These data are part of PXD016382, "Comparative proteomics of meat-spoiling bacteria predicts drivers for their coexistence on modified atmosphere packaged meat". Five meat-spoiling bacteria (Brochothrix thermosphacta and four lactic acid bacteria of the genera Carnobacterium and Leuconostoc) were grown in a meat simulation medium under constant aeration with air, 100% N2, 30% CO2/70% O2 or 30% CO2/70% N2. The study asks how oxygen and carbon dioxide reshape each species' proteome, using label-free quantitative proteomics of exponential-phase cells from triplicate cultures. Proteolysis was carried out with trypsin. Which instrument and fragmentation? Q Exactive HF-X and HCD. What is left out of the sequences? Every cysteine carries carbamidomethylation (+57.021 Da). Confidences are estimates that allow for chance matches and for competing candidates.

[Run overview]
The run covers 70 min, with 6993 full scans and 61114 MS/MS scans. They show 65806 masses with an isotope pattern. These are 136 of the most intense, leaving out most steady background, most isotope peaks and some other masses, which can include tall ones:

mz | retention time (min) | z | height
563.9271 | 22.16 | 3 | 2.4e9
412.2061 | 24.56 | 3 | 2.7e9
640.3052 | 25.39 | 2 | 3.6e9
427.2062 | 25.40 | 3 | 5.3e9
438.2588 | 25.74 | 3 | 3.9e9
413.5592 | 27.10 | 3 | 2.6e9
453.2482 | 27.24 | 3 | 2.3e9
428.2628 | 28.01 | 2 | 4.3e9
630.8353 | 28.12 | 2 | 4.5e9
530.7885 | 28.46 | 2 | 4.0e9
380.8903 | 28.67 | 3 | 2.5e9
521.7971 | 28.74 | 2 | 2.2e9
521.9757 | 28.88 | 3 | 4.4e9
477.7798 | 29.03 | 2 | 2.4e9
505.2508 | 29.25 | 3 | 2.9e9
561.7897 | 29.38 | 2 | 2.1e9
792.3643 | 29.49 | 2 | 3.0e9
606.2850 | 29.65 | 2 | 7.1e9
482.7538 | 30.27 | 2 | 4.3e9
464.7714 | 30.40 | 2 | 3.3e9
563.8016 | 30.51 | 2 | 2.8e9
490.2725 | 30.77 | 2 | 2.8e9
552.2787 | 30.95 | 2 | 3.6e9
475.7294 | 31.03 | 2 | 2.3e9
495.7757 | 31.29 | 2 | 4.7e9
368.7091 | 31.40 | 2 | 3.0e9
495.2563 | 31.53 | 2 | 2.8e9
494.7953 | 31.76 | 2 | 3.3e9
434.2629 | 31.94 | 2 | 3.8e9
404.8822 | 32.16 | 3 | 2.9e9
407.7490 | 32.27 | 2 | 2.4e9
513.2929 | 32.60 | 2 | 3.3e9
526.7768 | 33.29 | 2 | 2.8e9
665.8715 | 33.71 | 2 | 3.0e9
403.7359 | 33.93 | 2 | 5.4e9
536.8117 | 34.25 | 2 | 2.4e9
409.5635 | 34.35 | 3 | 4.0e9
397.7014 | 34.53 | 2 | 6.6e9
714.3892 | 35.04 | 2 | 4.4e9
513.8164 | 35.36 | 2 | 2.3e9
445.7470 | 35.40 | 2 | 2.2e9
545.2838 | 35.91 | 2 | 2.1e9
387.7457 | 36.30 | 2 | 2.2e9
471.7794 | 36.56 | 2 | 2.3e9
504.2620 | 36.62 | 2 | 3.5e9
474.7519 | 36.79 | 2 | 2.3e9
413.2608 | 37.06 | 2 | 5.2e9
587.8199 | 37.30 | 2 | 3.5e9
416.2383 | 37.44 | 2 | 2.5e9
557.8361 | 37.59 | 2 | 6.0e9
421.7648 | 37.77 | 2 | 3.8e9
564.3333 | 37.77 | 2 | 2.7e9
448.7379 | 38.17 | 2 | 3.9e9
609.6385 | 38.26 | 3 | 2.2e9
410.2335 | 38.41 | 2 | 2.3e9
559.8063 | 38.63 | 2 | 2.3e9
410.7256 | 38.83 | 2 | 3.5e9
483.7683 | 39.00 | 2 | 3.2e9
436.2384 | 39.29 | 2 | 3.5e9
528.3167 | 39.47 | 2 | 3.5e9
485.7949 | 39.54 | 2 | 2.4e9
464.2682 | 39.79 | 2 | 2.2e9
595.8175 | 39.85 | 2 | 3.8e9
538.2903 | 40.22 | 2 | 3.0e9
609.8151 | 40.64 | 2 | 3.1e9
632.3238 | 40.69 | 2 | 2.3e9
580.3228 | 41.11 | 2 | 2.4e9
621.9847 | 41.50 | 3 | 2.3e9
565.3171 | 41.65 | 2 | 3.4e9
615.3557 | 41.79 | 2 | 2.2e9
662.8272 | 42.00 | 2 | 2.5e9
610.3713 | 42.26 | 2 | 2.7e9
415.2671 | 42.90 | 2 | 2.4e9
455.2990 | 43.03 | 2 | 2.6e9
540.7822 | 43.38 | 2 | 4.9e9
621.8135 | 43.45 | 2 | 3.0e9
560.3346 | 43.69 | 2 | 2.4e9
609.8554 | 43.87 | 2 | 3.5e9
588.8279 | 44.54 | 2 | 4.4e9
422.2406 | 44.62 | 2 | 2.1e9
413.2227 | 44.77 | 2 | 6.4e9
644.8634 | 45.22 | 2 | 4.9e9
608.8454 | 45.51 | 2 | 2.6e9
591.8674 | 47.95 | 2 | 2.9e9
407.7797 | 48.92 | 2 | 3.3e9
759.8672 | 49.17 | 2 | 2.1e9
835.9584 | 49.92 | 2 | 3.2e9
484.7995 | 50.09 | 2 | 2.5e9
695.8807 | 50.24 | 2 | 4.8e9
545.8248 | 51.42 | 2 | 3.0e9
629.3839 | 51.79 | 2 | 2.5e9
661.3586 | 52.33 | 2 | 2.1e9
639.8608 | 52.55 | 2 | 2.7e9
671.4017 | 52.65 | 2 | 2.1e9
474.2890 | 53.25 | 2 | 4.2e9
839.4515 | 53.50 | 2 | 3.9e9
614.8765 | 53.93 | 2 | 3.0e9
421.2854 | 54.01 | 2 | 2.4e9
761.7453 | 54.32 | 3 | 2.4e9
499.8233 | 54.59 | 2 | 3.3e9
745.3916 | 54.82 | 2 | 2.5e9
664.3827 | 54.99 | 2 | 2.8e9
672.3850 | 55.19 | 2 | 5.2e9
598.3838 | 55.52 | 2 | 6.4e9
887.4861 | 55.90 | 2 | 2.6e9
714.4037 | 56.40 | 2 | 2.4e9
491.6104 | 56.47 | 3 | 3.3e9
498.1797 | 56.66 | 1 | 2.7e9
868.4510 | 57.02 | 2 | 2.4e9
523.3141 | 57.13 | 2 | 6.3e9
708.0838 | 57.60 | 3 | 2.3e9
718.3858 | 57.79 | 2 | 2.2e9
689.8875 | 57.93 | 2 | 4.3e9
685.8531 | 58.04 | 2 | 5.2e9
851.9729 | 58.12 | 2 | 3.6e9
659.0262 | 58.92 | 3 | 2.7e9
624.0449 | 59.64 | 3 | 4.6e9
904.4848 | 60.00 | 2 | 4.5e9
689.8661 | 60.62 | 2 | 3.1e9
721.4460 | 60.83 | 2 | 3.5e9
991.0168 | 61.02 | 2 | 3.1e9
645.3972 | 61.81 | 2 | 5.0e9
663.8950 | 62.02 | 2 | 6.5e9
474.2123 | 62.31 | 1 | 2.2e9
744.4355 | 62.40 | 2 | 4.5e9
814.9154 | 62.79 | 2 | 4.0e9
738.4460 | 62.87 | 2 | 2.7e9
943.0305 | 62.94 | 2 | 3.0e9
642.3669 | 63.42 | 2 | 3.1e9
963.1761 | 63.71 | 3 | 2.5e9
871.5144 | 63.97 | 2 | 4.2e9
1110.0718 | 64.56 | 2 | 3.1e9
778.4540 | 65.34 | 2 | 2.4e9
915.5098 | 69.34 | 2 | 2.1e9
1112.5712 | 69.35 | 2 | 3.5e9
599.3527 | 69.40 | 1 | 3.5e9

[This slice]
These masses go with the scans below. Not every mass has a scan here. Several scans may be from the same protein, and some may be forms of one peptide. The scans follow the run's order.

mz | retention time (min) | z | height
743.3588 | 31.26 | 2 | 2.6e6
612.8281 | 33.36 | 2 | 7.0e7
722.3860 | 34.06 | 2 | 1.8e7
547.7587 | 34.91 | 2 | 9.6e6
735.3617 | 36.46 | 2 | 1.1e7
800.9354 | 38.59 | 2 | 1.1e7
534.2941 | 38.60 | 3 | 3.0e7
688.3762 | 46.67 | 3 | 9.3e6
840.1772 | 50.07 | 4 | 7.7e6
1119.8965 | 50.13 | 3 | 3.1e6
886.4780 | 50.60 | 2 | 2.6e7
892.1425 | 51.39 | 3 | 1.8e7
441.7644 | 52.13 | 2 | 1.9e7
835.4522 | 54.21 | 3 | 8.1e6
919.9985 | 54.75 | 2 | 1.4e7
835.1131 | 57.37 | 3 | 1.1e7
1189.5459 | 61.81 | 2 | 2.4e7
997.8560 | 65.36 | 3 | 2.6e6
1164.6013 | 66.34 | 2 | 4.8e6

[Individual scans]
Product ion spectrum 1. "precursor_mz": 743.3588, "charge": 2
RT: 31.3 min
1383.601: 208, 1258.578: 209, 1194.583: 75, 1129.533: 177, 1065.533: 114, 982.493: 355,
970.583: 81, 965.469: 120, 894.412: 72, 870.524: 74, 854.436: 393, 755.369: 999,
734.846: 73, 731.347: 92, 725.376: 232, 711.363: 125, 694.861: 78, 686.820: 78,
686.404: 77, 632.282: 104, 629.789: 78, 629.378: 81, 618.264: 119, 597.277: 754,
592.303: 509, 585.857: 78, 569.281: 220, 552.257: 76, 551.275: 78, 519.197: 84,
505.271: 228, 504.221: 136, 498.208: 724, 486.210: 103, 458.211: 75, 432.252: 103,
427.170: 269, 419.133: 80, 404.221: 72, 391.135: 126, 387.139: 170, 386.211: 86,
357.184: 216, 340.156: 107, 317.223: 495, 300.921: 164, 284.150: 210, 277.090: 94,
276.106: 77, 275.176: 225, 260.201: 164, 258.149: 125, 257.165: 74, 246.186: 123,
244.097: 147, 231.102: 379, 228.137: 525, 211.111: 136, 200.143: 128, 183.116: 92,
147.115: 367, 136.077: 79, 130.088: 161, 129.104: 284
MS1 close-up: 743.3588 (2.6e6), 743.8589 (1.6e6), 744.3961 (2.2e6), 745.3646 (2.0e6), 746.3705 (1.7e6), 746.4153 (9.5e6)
Assignment: INEM[+15.9949]QVYSTEQK
ID confidence: very high, 99%
Interpreted peaks: 129.104 (y1-18), 130.088 (y1-17), 136.077 (imm Y), 147.115 (y1), 200.143 (a2), 211.111 (b2-17), 228.137 (b2), 231.102 (int. TE), 244.097 (int. NE), 257.165 (y2-18), 258.149 (y2-17), 275.176 (y2), 276.106 (int. M[+15.9949]Q), 277.090 (int. EM[+15.9949]), 340.156 (b3-17), 357.184 (b3), 386.211 (y3-18), 391.135 (int. NEM[+15.9949]), 404.221 (y3), 486.210 (b4-18), 504.221 (b4), 505.271 (y4), 519.197 (int. NEM[+15.9949]Q), 592.303 (y5), 629.789 (y10(2+)), 632.282 (b5), 686.820 (y11(2+)), 711.363 (parent-64(2+)), 731.347 (b6), 734.846 (parent-17(2+)), 755.369 (y6), 854.436 (y7), 894.412 (b7), 965.469 (y8-17), 982.493 (y8), 1065.533 (y9-64), 1129.533 (y9), 1194.583 (y10-64), 1258.578 (y10)

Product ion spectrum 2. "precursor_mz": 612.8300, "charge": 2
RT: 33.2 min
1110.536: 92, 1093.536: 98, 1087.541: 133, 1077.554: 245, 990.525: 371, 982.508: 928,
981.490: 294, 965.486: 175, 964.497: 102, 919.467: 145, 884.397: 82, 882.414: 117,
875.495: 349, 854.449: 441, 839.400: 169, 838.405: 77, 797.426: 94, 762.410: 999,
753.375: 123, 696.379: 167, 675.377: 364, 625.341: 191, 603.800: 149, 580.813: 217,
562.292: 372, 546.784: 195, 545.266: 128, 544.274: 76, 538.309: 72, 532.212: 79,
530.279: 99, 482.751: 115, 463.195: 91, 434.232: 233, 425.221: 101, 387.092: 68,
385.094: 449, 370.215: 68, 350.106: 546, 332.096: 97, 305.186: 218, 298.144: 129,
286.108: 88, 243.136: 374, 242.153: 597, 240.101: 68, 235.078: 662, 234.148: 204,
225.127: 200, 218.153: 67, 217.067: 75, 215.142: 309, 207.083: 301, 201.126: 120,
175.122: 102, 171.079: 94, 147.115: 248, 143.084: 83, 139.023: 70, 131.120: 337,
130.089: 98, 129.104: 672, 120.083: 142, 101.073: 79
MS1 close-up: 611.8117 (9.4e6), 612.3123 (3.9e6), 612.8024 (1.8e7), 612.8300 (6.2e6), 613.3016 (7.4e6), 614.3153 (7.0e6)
Assignment: IQQGTASLSYR as its M+1 isotope
ID confidence: very high, 99%
Interpreted peaks: 101.073 (imm Q), 175.122 (y1), 225.127 (b2-17), 242.153 (b2), 370.215 (b3), 425.221 (y3), 482.751 (y9-18(2+)), 538.309 (y4), 546.784 (y10-18(2+)), 625.341 (y5), 696.379 (y6), 797.426 (y7), 854.449 (y8), 964.497 (y9-18), 965.486 (y9-17), 982.508 (y9), 1093.536 (y10-17)

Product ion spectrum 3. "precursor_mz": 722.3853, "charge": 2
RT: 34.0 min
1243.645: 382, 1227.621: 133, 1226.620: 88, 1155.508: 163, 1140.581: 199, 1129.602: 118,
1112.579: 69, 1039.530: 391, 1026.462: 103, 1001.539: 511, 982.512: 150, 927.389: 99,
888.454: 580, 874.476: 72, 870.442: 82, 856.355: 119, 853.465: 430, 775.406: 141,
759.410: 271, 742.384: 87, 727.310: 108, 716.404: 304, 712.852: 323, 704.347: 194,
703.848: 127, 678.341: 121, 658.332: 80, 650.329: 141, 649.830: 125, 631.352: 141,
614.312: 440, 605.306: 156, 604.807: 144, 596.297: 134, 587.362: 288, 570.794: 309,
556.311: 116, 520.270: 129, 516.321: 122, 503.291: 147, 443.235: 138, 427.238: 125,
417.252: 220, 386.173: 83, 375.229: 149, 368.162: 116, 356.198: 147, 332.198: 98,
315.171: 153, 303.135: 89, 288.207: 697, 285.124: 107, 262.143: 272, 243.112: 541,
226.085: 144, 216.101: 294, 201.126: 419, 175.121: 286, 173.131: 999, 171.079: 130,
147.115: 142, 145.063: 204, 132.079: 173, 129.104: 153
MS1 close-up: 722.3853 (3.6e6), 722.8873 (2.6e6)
Assignment: TVNQLEQQQLN[+0.9840]K
ID confidence: very high, 99%
Interpreted peaks: 129.104 (y1-18), 147.115 (y1), 173.131 (a2), 201.126 (b2), 262.143 (y2), 315.171 (b3), 356.198 (int. NQL), 368.162 (int. EQQ-18), 375.229 (y3), 386.173 (int. EQQ), 443.235 (b4), 503.291 (y4), 631.352 (y5), 742.384 (y6-17), 759.410 (y6), 870.442 (y7-18), 888.454 (y7), 1001.539 (y8), 1112.579 (y9-17), 1129.602 (y9), 1226.620 (y10-17), 1243.645 (y10)

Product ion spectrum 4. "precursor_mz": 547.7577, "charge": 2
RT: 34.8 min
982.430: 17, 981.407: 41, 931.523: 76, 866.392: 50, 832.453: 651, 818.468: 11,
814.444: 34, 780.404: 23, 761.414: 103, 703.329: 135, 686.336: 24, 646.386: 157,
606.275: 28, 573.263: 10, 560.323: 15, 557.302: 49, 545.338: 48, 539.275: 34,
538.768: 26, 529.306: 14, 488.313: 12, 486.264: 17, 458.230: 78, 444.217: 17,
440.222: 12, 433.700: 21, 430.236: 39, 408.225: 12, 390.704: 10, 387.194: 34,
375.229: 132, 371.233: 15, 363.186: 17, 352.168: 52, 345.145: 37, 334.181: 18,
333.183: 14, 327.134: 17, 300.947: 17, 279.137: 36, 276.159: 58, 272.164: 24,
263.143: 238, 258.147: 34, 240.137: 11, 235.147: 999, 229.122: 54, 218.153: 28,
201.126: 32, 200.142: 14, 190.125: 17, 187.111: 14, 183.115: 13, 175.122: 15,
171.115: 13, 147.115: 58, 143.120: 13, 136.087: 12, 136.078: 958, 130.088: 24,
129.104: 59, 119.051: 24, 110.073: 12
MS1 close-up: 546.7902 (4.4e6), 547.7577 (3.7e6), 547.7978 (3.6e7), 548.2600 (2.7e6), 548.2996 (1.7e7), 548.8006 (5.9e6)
Assignment: IDYPNEGMR
ID confidence: very high, 99%
Interpreted peaks: 136.078 (imm Y), 175.122 (y1), 201.126 (a2), 229.122 (b2), 352.168 (y6(2+)), 363.186 (y3), 433.700 (y7(2+)), 606.275 (y5), 703.329 (y6), 866.392 (y7)
Probably mixed in: YVADTGIVEK (2+), giving 147.115 (y1), 263.143 (b2), 276.159 (y2), 334.181 (b3), 375.229 (y3), 488.313 (y4), 545.338 (y5), 646.386 (y6), 761.414 (y7), 832.453 (y8), 931.523 (y9)

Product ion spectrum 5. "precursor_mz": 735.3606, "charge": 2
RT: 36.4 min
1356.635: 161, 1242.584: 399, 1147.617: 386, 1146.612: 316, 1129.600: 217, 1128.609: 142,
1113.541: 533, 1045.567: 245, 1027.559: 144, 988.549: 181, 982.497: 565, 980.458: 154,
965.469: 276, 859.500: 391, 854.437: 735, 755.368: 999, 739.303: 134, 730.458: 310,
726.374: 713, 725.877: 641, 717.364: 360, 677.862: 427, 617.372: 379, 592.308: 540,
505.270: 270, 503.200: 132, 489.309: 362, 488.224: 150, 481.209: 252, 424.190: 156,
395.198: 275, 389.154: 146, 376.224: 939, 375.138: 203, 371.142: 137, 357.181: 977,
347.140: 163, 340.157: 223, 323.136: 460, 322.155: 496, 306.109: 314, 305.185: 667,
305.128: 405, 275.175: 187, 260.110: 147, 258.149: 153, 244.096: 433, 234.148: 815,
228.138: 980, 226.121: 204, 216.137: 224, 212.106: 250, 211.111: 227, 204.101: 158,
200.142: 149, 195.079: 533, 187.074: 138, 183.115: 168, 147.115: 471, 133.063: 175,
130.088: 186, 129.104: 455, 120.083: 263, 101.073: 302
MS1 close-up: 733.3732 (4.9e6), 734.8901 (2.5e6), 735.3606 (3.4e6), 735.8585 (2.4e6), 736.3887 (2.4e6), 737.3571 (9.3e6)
Compared with scan 1, the neutral mass is about 16.00 Da lighter. Recurring here: that scan's b3, y1, y2, y4, y5, y6, y7 and y8. Moved by the same mass: that scan's b4 to 488.224, y9 to 1113.541, y10 to 1242.584.
Assignment: INEMQVYSTEQK
ID confidence: very high, 99%
Interpreted peaks: 101.073 (imm Q), 129.104 (y1-18), 130.088 (y1-17), 147.115 (y1), 200.142 (a2), 211.111 (b2-17), 228.138 (b2), 258.149 (y2-17), 275.175 (y2), 340.157 (b3-17), 357.181 (b3), 371.142 (int. EMQ-18), 375.138 (int. NEM), 389.154 (int. EMQ), 488.224 (b4), 503.200 (int. NEMQ), 505.270 (y4), 592.308 (y5), 755.368 (y6), 854.437 (y7), 965.469 (y8-17), 982.497 (y8), 1113.541 (y9), 1242.584 (y10), 1356.635 (y11)

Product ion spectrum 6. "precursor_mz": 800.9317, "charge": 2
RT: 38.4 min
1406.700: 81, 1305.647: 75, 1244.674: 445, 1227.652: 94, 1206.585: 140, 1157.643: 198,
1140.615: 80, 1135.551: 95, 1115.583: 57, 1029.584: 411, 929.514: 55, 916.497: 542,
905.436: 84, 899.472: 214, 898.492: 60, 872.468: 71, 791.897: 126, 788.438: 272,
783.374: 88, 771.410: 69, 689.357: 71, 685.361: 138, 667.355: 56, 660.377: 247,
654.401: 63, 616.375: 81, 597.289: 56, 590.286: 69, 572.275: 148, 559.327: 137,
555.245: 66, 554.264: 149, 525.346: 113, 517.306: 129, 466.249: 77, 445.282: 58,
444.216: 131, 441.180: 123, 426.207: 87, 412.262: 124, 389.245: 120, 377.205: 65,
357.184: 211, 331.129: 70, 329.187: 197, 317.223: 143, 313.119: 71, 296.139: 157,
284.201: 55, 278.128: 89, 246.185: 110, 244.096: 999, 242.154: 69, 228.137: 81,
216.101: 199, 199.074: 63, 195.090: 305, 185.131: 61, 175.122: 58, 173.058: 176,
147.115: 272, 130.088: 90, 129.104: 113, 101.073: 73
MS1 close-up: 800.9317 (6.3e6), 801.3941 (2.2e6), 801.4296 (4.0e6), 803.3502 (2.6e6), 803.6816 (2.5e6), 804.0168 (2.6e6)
Assignment: DGALSQIQQTNQAVK
ID confidence: very high, 99%
Interpreted peaks: 101.073 (imm Q), 129.104 (y1-18), 130.088 (y1-17), 147.115 (y1), 173.058 (b2), 185.131 (int. AL), 216.101 (a3), 242.154 (int. QI), 244.096 (b3), 246.185 (y2), 317.223 (y3), 329.187 (a4), 357.184 (b4), 426.207 (b5-18), 444.216 (b5), 445.282 (y4), 554.264 (b6-18), 555.245 (b6-17), 559.327 (y5), 572.275 (b6), 660.377 (y6), 667.355 (b7-18), 685.361 (b7), 771.410 (y7-17), 788.438 (y7), 898.492 (y8-18), 899.472 (y8-17), 916.497 (y8), 1029.584 (y9), 1140.615 (y10-17), 1157.643 (y10), 1227.652 (y11-17), 1244.674 (y11)
Probably mixed in: GHTVAMVTDVGGVDDK (2+), giving 195.090 (b2), 296.139 (b3), 466.249 (b5), 590.286 (y6), 597.289 (b6), 689.357 (y7), 905.436 (y9), 1135.551 (y11), 1206.585 (y12), 1305.647 (y13), 1406.700 (y14)

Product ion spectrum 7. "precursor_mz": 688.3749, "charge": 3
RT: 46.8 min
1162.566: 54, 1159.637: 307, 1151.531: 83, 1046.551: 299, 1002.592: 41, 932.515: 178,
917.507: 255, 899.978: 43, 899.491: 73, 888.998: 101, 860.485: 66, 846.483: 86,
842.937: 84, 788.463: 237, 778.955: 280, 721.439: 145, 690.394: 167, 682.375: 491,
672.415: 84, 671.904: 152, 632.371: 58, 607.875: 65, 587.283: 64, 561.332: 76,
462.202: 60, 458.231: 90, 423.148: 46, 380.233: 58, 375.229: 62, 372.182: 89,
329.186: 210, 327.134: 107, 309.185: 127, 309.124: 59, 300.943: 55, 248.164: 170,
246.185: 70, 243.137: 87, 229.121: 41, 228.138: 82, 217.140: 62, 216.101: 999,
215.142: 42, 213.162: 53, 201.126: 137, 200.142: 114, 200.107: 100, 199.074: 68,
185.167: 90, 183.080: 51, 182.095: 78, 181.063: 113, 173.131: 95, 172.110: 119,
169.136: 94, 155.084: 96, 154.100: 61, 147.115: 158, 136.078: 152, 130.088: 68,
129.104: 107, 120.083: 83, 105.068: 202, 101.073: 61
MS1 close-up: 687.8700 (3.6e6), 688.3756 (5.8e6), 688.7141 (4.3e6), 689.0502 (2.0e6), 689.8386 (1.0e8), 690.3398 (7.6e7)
Assignment: QASGYDVQLVRPPYGAITK
ID confidence: high, 90%
Interpreted peaks: 101.073 (a1), 129.104 (y1-18), 130.088 (y1-17), 136.078 (imm Y), 147.115 (y1), 172.110 (a2), 182.095 (b2-18), 183.080 (b2-17), 200.107 (b2), 216.101 (int. ASG), 248.164 (y2), 327.134 (b4-17), 607.875 (y11(2+)), 671.904 (y12(2+)), 682.375 (parent-18(3+)), 721.439 (y13(2+)), 778.955 (y14(2+)), 842.937 (b16-18(2+)), 846.483 (y8), 860.485 (y15(2+)), 888.998 (y16(2+)), 899.978 (b17-17(2+)), 932.515 (y17(2+)), 1002.592 (y9)

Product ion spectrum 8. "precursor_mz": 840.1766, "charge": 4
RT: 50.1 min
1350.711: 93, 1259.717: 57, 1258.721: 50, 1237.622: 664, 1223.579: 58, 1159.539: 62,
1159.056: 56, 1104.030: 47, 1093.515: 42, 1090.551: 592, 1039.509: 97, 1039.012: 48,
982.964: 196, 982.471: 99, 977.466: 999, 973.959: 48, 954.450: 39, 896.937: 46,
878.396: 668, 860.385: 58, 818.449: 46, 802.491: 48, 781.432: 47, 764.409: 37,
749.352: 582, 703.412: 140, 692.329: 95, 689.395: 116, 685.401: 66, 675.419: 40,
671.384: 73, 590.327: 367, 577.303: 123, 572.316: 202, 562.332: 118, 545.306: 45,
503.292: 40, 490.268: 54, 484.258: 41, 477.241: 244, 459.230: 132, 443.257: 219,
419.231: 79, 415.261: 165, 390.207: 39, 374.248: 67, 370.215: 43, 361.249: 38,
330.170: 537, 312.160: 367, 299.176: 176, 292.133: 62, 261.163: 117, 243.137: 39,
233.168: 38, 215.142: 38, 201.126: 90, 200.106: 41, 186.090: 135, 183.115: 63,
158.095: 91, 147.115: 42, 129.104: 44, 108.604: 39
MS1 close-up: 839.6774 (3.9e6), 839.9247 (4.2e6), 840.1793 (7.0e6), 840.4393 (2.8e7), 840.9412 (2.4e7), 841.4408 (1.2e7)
Assignment: NAIANPSLIQQEIGN[+0.9840]GNEIGNHSWNHADLTK as its M+1 isotope
ID confidence: high, 85%
Interpreted peaks: 129.104 (y1-18), 147.115 (y1), 158.095 (a2), 186.090 (b2), 299.176 (b3), 361.249 (y3), 370.215 (b4), 484.258 (b5), 764.409 (b8-17), 781.432 (b8), 896.937 (y16(2+)), 954.450 (y17(2+)), 973.959 (y18-18(2+)), 982.964 (y18(2+)), 1039.509 (y19(2+)), 1104.030 (y20(2+)), 1159.056 (y21-18(2+)), 1159.539 (y21-17(2+)), 1223.579 (y22-17(2+))

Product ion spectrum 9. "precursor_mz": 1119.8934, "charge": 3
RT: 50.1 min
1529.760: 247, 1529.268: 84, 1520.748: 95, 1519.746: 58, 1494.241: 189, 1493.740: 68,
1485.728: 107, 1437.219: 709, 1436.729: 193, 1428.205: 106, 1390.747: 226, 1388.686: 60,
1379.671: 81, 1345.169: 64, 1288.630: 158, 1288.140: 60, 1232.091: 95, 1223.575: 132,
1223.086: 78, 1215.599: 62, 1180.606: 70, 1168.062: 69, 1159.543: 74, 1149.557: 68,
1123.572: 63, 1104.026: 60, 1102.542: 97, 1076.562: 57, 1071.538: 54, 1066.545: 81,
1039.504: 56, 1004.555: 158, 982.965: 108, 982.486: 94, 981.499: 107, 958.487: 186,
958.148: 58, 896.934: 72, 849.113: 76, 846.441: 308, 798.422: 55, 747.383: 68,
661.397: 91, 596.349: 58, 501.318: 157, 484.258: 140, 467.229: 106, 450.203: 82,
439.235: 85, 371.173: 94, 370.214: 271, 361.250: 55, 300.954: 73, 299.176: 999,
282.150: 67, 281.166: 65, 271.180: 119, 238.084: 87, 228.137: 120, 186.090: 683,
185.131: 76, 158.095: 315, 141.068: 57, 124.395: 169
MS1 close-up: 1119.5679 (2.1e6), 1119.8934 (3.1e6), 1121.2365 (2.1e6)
Assignment: NAIANPSLIQQEIGN[+0.9840]GNEIGNHSWNHADLTK as its M+1 isotope
ID confidence: high, 85%
Interpreted peaks: 158.095 (a2), 185.131 (int. AI), 186.090 (b2), 271.180 (a3), 281.166 (b3-18), 282.150 (b3-17), 299.176 (b3), 361.250 (y3), 370.214 (b4), 467.229 (b5-17), 484.258 (b5), 798.422 (y7), 896.934 (y16(2+)), 982.965 (y18(2+)), 1039.504 (y19(2+)), 1071.538 (y9), 1104.026 (y20(2+)), 1159.543 (y21-17(2+)), 1168.062 (y21(2+)), 1223.086 (y22-18(2+)), 1223.575 (y22-17(2+)), 1232.091 (y22(2+)), 1288.630 (y23(2+)), 1345.169 (y24(2+)), 1379.671 (y12), 1388.686 (y25(2+)), 1428.205 (y26-18(2+)), 1437.219 (y26(2+)), 1485.728 (y27-17(2+)), 1494.241 (y27(2+)), 1520.748 (y28-18(2+)), 1529.760 (y28(2+))

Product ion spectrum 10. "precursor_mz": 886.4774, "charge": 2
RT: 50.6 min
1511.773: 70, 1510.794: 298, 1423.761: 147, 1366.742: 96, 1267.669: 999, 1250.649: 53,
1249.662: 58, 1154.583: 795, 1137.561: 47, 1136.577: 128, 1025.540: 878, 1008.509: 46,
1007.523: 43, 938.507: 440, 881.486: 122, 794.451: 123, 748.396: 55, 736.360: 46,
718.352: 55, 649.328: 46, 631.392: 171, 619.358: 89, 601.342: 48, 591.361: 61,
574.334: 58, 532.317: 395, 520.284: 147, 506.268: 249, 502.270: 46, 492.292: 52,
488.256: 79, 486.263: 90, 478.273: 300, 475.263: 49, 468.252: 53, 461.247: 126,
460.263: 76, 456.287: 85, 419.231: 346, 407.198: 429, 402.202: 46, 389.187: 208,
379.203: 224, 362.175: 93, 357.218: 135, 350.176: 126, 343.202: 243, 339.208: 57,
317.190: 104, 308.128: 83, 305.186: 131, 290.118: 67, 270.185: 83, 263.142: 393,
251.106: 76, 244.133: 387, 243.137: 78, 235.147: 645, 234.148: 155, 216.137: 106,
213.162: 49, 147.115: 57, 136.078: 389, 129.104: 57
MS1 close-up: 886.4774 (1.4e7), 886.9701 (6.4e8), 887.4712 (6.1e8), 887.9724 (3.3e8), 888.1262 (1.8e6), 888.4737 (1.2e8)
Assignment: none found

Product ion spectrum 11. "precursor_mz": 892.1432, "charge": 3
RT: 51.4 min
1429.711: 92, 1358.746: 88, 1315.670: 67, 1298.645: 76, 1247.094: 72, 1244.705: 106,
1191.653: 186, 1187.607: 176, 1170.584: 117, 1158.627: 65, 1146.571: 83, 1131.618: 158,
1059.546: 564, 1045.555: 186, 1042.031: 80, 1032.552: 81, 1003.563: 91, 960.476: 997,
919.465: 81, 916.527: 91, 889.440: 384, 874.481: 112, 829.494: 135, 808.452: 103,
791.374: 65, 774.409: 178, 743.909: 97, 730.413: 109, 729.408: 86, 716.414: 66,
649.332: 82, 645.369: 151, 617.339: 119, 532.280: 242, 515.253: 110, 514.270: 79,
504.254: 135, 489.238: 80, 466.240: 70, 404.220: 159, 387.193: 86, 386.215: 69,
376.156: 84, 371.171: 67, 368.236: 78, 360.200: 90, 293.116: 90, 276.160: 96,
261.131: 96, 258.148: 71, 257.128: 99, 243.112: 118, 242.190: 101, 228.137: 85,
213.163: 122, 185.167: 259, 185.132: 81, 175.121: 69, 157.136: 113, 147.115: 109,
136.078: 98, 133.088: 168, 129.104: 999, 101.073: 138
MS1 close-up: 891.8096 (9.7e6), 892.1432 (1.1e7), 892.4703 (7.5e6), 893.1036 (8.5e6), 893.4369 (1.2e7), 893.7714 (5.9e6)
Assignment: VIKPDYLSSQLNQQVADEIQQEK as its M+1 isotope
ID confidence: very high, 99%
Interpreted peaks: 101.073 (imm Q), 129.104 (y1-18), 136.078 (imm Y), 147.115 (y1), 185.167 (a2), 213.163 (b2), 228.137 (int. LN), 242.190 (int. IK), 243.112 (int. NQ), 257.128 (int. QQ), 258.148 (y2-18), 276.160 (y2), 371.171 (int. NQQ), 376.156 (int. PDY), 387.193 (y3-17), 404.220 (y3), 489.238 (int. PDYL), 504.254 (int. KPDY), 514.270 (y4-18), 515.253 (y4-17), 532.280 (y4), 645.369 (y5), 649.332 (y11-18(2+)), 716.414 (b6), 743.909 (b13(2+)), 774.409 (y6), 829.494 (b7), 889.440 (y7), 916.527 (b8), 960.476 (y8), 1003.563 (b9), 1059.546 (y9), 1131.618 (b10), 1170.584 (y10-17), 1187.607 (y10), 1244.705 (b11), 1298.645 (y11-17), 1315.670 (y11), 1358.746 (b12), 1429.711 (y12)

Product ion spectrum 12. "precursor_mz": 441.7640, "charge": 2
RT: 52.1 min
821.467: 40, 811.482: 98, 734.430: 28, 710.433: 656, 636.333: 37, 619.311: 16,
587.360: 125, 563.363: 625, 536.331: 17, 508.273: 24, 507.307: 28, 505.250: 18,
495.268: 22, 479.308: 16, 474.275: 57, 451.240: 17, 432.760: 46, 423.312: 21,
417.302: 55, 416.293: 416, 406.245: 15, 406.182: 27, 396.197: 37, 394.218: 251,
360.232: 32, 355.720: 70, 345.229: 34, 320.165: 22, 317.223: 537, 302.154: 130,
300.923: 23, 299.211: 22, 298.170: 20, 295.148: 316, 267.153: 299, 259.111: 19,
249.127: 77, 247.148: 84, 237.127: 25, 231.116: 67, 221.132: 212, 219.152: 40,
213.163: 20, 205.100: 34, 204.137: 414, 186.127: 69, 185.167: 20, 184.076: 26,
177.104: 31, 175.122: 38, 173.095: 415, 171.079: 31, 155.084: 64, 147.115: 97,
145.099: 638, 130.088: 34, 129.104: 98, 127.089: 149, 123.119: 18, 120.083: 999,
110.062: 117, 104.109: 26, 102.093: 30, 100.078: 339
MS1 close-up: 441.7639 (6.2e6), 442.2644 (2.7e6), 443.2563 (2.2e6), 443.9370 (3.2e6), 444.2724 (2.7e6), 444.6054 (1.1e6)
Assignment: ATFFVLGK
ID confidence: very high, 99%
Interpreted peaks: 120.083 (imm F), 129.104 (y1-18), 130.088 (y1-17), 145.099 (a2), 147.115 (y1), 155.084 (b2-18), 173.095 (b2), 185.167 (int. VL-28), 186.127 (y2-18), 204.137 (y2), 213.163 (int. VL), 219.152 (int. FV-28), 221.132 (int. TF-28), 231.116 (int. TF-18), 247.148 (int. FV), 249.127 (int. TF), 299.211 (y3-18), 302.154 (b3-18), 317.223 (y3), 320.165 (b3), 355.720 (y6(2+)), 360.232 (int. FVL), 394.218 (int. FFV), 396.197 (int. TFF), 406.245 (y7(2+)), 416.293 (y4), 432.760 (parent-18(2+)), 495.268 (int. TFFV), 507.307 (int. FFVL), 563.363 (y5), 710.433 (y6), 811.482 (y7)
Probably mixed in: FFIEGLR (2+), giving 175.122 (y1), 295.148 (b2), 345.229 (y3), 474.275 (y4), 587.360 (y5), 734.430 (y6)

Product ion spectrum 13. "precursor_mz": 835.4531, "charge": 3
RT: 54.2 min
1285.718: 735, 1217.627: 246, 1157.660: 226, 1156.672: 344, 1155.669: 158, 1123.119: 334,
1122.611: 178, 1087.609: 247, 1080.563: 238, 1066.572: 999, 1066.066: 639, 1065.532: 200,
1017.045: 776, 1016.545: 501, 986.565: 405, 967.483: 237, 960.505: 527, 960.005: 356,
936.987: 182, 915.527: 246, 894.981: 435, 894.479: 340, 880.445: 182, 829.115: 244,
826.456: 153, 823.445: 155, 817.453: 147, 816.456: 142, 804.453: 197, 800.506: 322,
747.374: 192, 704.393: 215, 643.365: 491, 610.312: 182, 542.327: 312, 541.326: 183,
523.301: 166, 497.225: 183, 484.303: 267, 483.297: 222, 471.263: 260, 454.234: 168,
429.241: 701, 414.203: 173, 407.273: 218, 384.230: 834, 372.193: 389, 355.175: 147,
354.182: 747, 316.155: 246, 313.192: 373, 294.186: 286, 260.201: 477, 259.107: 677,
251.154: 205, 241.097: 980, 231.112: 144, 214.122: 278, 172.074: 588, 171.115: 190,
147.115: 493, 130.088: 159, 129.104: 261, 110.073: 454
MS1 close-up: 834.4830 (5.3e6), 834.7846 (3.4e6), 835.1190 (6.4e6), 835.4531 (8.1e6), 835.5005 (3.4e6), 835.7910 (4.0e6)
Assignment: NGSIVLMHDIHPTTADGLEQILK as its M+2 isotope
ID confidence: very high, 99%
Interpreted peaks: 110.073 (imm H), 129.104 (y1-18), 130.088 (y1-17), 147.115 (y1), 171.115 (int. GL), 172.074 (b2), 231.112 (a3), 241.097 (b3-18), 251.154 (int. IH), 259.107 (b3), 260.201 (y2), 354.182 (b4-18), 372.193 (b4), 454.234 (b5-17), 471.263 (b5), 497.225 (int. LMHD), 643.365 (y12(2+)), 800.506 (y7), 829.115 (parent-17(3+)), 880.445 (b17(2+)), 894.479 (y16(2+)), 894.981 (y16(2+) M+1), 915.527 (y8), 936.987 (b18(2+)), 960.005 (y17(2+)), 960.505 (y17(2+) M+1), 967.483 (b9), 986.565 (y9), 1016.545 (y18(2+)), 1017.045 (y18(2+) M+1), 1065.532 (b20(2+)), 1080.563 (b10), 1087.609 (y10), 1217.627 (b11), 1285.718 (y12)

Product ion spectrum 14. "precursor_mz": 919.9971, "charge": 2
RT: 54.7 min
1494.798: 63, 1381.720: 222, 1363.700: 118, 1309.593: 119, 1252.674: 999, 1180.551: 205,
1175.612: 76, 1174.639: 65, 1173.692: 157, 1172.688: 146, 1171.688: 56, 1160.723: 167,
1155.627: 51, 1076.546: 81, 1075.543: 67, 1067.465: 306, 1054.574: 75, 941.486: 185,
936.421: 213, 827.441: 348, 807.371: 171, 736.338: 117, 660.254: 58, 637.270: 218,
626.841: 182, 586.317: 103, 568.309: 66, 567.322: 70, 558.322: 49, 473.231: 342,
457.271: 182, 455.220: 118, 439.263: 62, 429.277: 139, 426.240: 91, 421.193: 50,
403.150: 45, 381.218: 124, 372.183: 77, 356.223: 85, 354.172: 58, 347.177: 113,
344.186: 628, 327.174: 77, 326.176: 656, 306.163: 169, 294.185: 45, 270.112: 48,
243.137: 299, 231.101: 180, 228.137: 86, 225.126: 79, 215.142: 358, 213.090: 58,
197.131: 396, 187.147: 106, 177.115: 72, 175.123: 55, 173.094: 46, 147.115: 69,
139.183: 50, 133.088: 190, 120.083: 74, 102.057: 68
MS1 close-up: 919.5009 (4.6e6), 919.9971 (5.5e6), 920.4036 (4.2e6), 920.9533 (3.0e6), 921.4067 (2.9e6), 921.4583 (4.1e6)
Assignment: ITEIEPTLNPYSVSFK as its M+1 isotope
ID confidence: very high, 99%
Interpreted peaks: 102.057 (imm E), 120.083 (imm F), 147.115 (y1), 187.147 (a2), 197.131 (b2-18), 213.090 (int. TE-18), 215.142 (b2), 225.126 (int. EI-18), 228.137 (int. LN), 231.101 (int. TE), 243.137 (int. EI), 294.185 (y2), 326.176 (b3-18), 344.186 (b3), 354.172 (int. EIE-18), 372.183 (int. EIE), 381.218 (y3), 426.240 (int. PTLN), 429.277 (a4), 439.263 (b4-18), 457.271 (b4), 473.231 (int. TEIE), 558.322 (a5), 567.322 (y5), 568.309 (b5-18), 586.317 (b5), 626.841 (y11(2+)), 827.441 (y7), 941.486 (y8), 1054.574 (y9), 1155.627 (y10), 1252.674 (y11), 1363.700 (y12-18), 1381.720 (y12), 1494.798 (y13)

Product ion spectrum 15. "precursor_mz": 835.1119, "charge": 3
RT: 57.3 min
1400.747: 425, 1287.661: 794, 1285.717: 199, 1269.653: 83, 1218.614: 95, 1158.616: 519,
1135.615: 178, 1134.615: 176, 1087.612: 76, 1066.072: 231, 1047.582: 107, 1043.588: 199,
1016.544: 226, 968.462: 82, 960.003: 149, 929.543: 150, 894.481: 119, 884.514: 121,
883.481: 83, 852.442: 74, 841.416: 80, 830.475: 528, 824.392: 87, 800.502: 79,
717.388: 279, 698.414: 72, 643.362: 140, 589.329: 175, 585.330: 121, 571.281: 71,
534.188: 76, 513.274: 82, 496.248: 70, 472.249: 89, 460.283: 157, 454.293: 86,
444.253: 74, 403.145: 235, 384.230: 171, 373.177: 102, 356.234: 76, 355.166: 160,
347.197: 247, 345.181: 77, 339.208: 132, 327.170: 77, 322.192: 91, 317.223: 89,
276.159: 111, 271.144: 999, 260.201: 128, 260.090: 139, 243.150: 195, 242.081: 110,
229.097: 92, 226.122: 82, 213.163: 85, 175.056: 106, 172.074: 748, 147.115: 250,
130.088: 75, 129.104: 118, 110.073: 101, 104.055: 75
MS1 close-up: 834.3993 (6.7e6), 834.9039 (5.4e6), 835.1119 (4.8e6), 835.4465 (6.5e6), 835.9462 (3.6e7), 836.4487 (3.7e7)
Assignment: N[+0.9840]GSIVLMHDIHPTTADGLEQILK
ID confidence: high, 90%
Interpreted peaks: 104.055 (imm M), 110.073 (imm H), 129.104 (y1-18), 130.088 (y1-17), 147.115 (y1), 242.081 (b3-18), 260.090 (b3), 260.201 (y2), 345.181 (a4), 355.166 (b4-18), 373.177 (b4), 444.253 (a5), 472.249 (b5), 585.330 (b6), 643.362 (y12(2+)), 800.502 (y7), 894.481 (y16(2+)), 960.003 (y17(2+)), 968.462 (b9), 1016.544 (y18(2+)), 1066.072 (y19(2+)), 1087.612 (y10), 1218.614 (b11), 1285.717 (y12)

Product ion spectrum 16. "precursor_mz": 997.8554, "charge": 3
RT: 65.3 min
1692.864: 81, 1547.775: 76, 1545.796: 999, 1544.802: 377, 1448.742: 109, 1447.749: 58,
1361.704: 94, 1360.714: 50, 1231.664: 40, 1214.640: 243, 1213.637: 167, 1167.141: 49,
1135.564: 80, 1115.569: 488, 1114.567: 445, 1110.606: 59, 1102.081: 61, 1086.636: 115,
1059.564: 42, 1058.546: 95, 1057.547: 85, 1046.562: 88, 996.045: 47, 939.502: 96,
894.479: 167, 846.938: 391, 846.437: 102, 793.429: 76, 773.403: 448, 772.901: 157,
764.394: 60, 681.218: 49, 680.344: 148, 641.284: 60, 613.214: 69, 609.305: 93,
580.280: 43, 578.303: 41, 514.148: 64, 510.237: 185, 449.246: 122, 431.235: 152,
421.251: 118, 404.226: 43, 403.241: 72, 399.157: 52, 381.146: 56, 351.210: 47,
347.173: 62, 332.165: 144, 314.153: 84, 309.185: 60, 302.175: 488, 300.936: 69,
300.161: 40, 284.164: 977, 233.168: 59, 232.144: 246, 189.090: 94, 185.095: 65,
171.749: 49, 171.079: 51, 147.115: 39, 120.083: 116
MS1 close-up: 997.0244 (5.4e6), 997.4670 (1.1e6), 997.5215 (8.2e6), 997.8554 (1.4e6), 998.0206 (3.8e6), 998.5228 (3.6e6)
Assignment: EGTELELQTIFTDANNGVDSLKQDIIK
ID confidence: low, 60%
Interpreted peaks: 120.083 (imm F), 147.115 (y1), 399.157 (b4-18), 641.284 (b6-18), 939.502 (y17(2+)), 996.045 (y18(2+)), 1046.562 (y19(2+)), 1102.081 (y20-17(2+)), 1110.606 (y20(2+)), 1167.141 (y21(2+)), 1231.664 (y22(2+))
Probably mixed in: STIFPSFVGYTIAVYDGR (2+), giving 189.090 (b2), 232.144 (y2), 302.175 (b3), 347.173 (y3), 449.246 (b4), 510.237 (y4), 680.344 (y6), 793.429 (y7), 894.479 (y8), 1057.547 (y9), 1114.567 (y10), 1213.637 (y11), 1360.714 (y12), 1447.749 (y13), 1544.802 (y14)

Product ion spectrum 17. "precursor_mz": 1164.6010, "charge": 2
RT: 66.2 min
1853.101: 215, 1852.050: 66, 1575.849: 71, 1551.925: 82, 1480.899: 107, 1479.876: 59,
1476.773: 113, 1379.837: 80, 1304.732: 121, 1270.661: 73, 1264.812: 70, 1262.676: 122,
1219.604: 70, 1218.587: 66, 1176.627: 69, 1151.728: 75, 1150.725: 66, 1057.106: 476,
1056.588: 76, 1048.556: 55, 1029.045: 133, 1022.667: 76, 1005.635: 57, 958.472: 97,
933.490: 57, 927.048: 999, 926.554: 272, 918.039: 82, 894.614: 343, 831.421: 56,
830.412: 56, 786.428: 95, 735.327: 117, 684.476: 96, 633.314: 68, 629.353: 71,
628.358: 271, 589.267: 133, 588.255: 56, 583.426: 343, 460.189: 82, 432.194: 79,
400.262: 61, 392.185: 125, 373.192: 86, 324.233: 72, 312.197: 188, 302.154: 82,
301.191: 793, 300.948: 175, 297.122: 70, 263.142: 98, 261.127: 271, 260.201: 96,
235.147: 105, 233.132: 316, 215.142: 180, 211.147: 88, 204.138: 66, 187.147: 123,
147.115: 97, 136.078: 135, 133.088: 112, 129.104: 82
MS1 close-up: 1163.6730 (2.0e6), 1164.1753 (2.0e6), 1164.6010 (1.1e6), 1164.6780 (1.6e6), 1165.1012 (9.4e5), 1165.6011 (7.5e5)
Assignment: EQGYQFVTISELFGTPMVPGK
ID confidence: high, 90%
Interpreted peaks: 129.104 (y1-18), 136.078 (imm Y), 147.115 (y1), 204.138 (y2), 297.122 (b3-18), 301.191 (y3), 400.262 (y4), 460.189 (b4-18), 588.255 (b5-18), 628.358 (y6), 735.327 (b6-18), 786.428 (y8), 933.490 (y9), 1262.676 (y12), 1476.773 (y14), 1575.849 (y15)

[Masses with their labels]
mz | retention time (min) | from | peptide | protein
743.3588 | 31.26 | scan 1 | INEM[+15.9949]QVYSTEQK | NodB homology domain-containing protein (A0A5F0MEI6)
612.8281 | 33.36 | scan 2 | IQQGTASLSYR as its M+1 isotope | NodB homology domain-containing protein (A0A5F0MEI6)
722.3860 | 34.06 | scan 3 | TVNQLEQQQLN[+0.9840]K | NodB homology domain-containing protein (A0A5F0MEI6)
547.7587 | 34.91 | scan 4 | IDYPNEGMR | NodB homology domain-containing protein (A0A5F0MEI6)
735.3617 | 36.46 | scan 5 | INEMQVYSTEQK | NodB homology domain-containing protein (A0A5F0MEI6)
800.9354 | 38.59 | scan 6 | DGALSQIQQTNQAVK | NodB homology domain-containing protein (A0A5F0MEI6)
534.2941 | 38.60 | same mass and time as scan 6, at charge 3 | DGALSQIQQTNQAVK | NodB homology domain-containing protein (A0A5F0MEI6)
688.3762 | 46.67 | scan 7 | QASGYDVQLVRPPYGAITK | NodB homology domain-containing protein (A0A5F0MEI6)
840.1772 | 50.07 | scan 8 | NAIANPSLIQQEIGN[+0.9840]GNEIGNHSWNHADLTK as its M+1 isotope | NodB homology domain-containing protein (A0A5F0MEI6)
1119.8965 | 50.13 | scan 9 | NAIANPSLIQQEIGN[+0.9840]GNEIGNHSWNHADLTK as its M+1 isotope | NodB homology domain-containing protein (A0A5F0MEI6)
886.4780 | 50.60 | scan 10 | unlabelled | -
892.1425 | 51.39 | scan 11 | VIKPDYLSSQLNQQVADEIQQEK as its M+1 isotope | NodB homology domain-containing protein (A0A5F0MEI6)
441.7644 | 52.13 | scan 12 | ATFFVLGK | NodB homology domain-containing protein (A0A5F0MEI6)
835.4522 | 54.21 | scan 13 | NGSIVLMHDIHPTTADGLEQILK as its M+2 isotope | NodB homology domain-containing protein (A0A5F0MEI6)
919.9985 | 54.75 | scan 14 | ITEIEPTLNPYSVSFK as its M+1 isotope | NodB homology domain-containing protein (A0A5F0MEI6)
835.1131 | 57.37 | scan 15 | N[+0.9840]GSIVLMHDIHPTTADGLEQILK | NodB homology domain-containing protein (A0A5F0MEI6)
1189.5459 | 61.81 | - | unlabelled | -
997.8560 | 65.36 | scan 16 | EGTELELQTIFTDANNGVDSLKQDIIK (uncertain) | NodB homology domain-containing protein (A0A5F0MEI6), if the peptide is right
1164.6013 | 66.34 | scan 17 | EQGYQFVTISELFGTPMVPGK | NodB homology domain-containing protein (A0A5F0MEI6)

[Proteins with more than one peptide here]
- Scans 1, 2, 3, 4, 5, 6, 7, 8, 9, 11, 12, 13, 14, 15 and 17: 12 peptides of NodB homology domain-containing protein (CKN69_08305, A0A5F0MEI6). These scans cover residues 31-39, 45-56, 88-114, 154-165, 209-231, 286-324, 328-361, 399-421 and 425-445 of its 450 residues. Scan 16 may belong here too.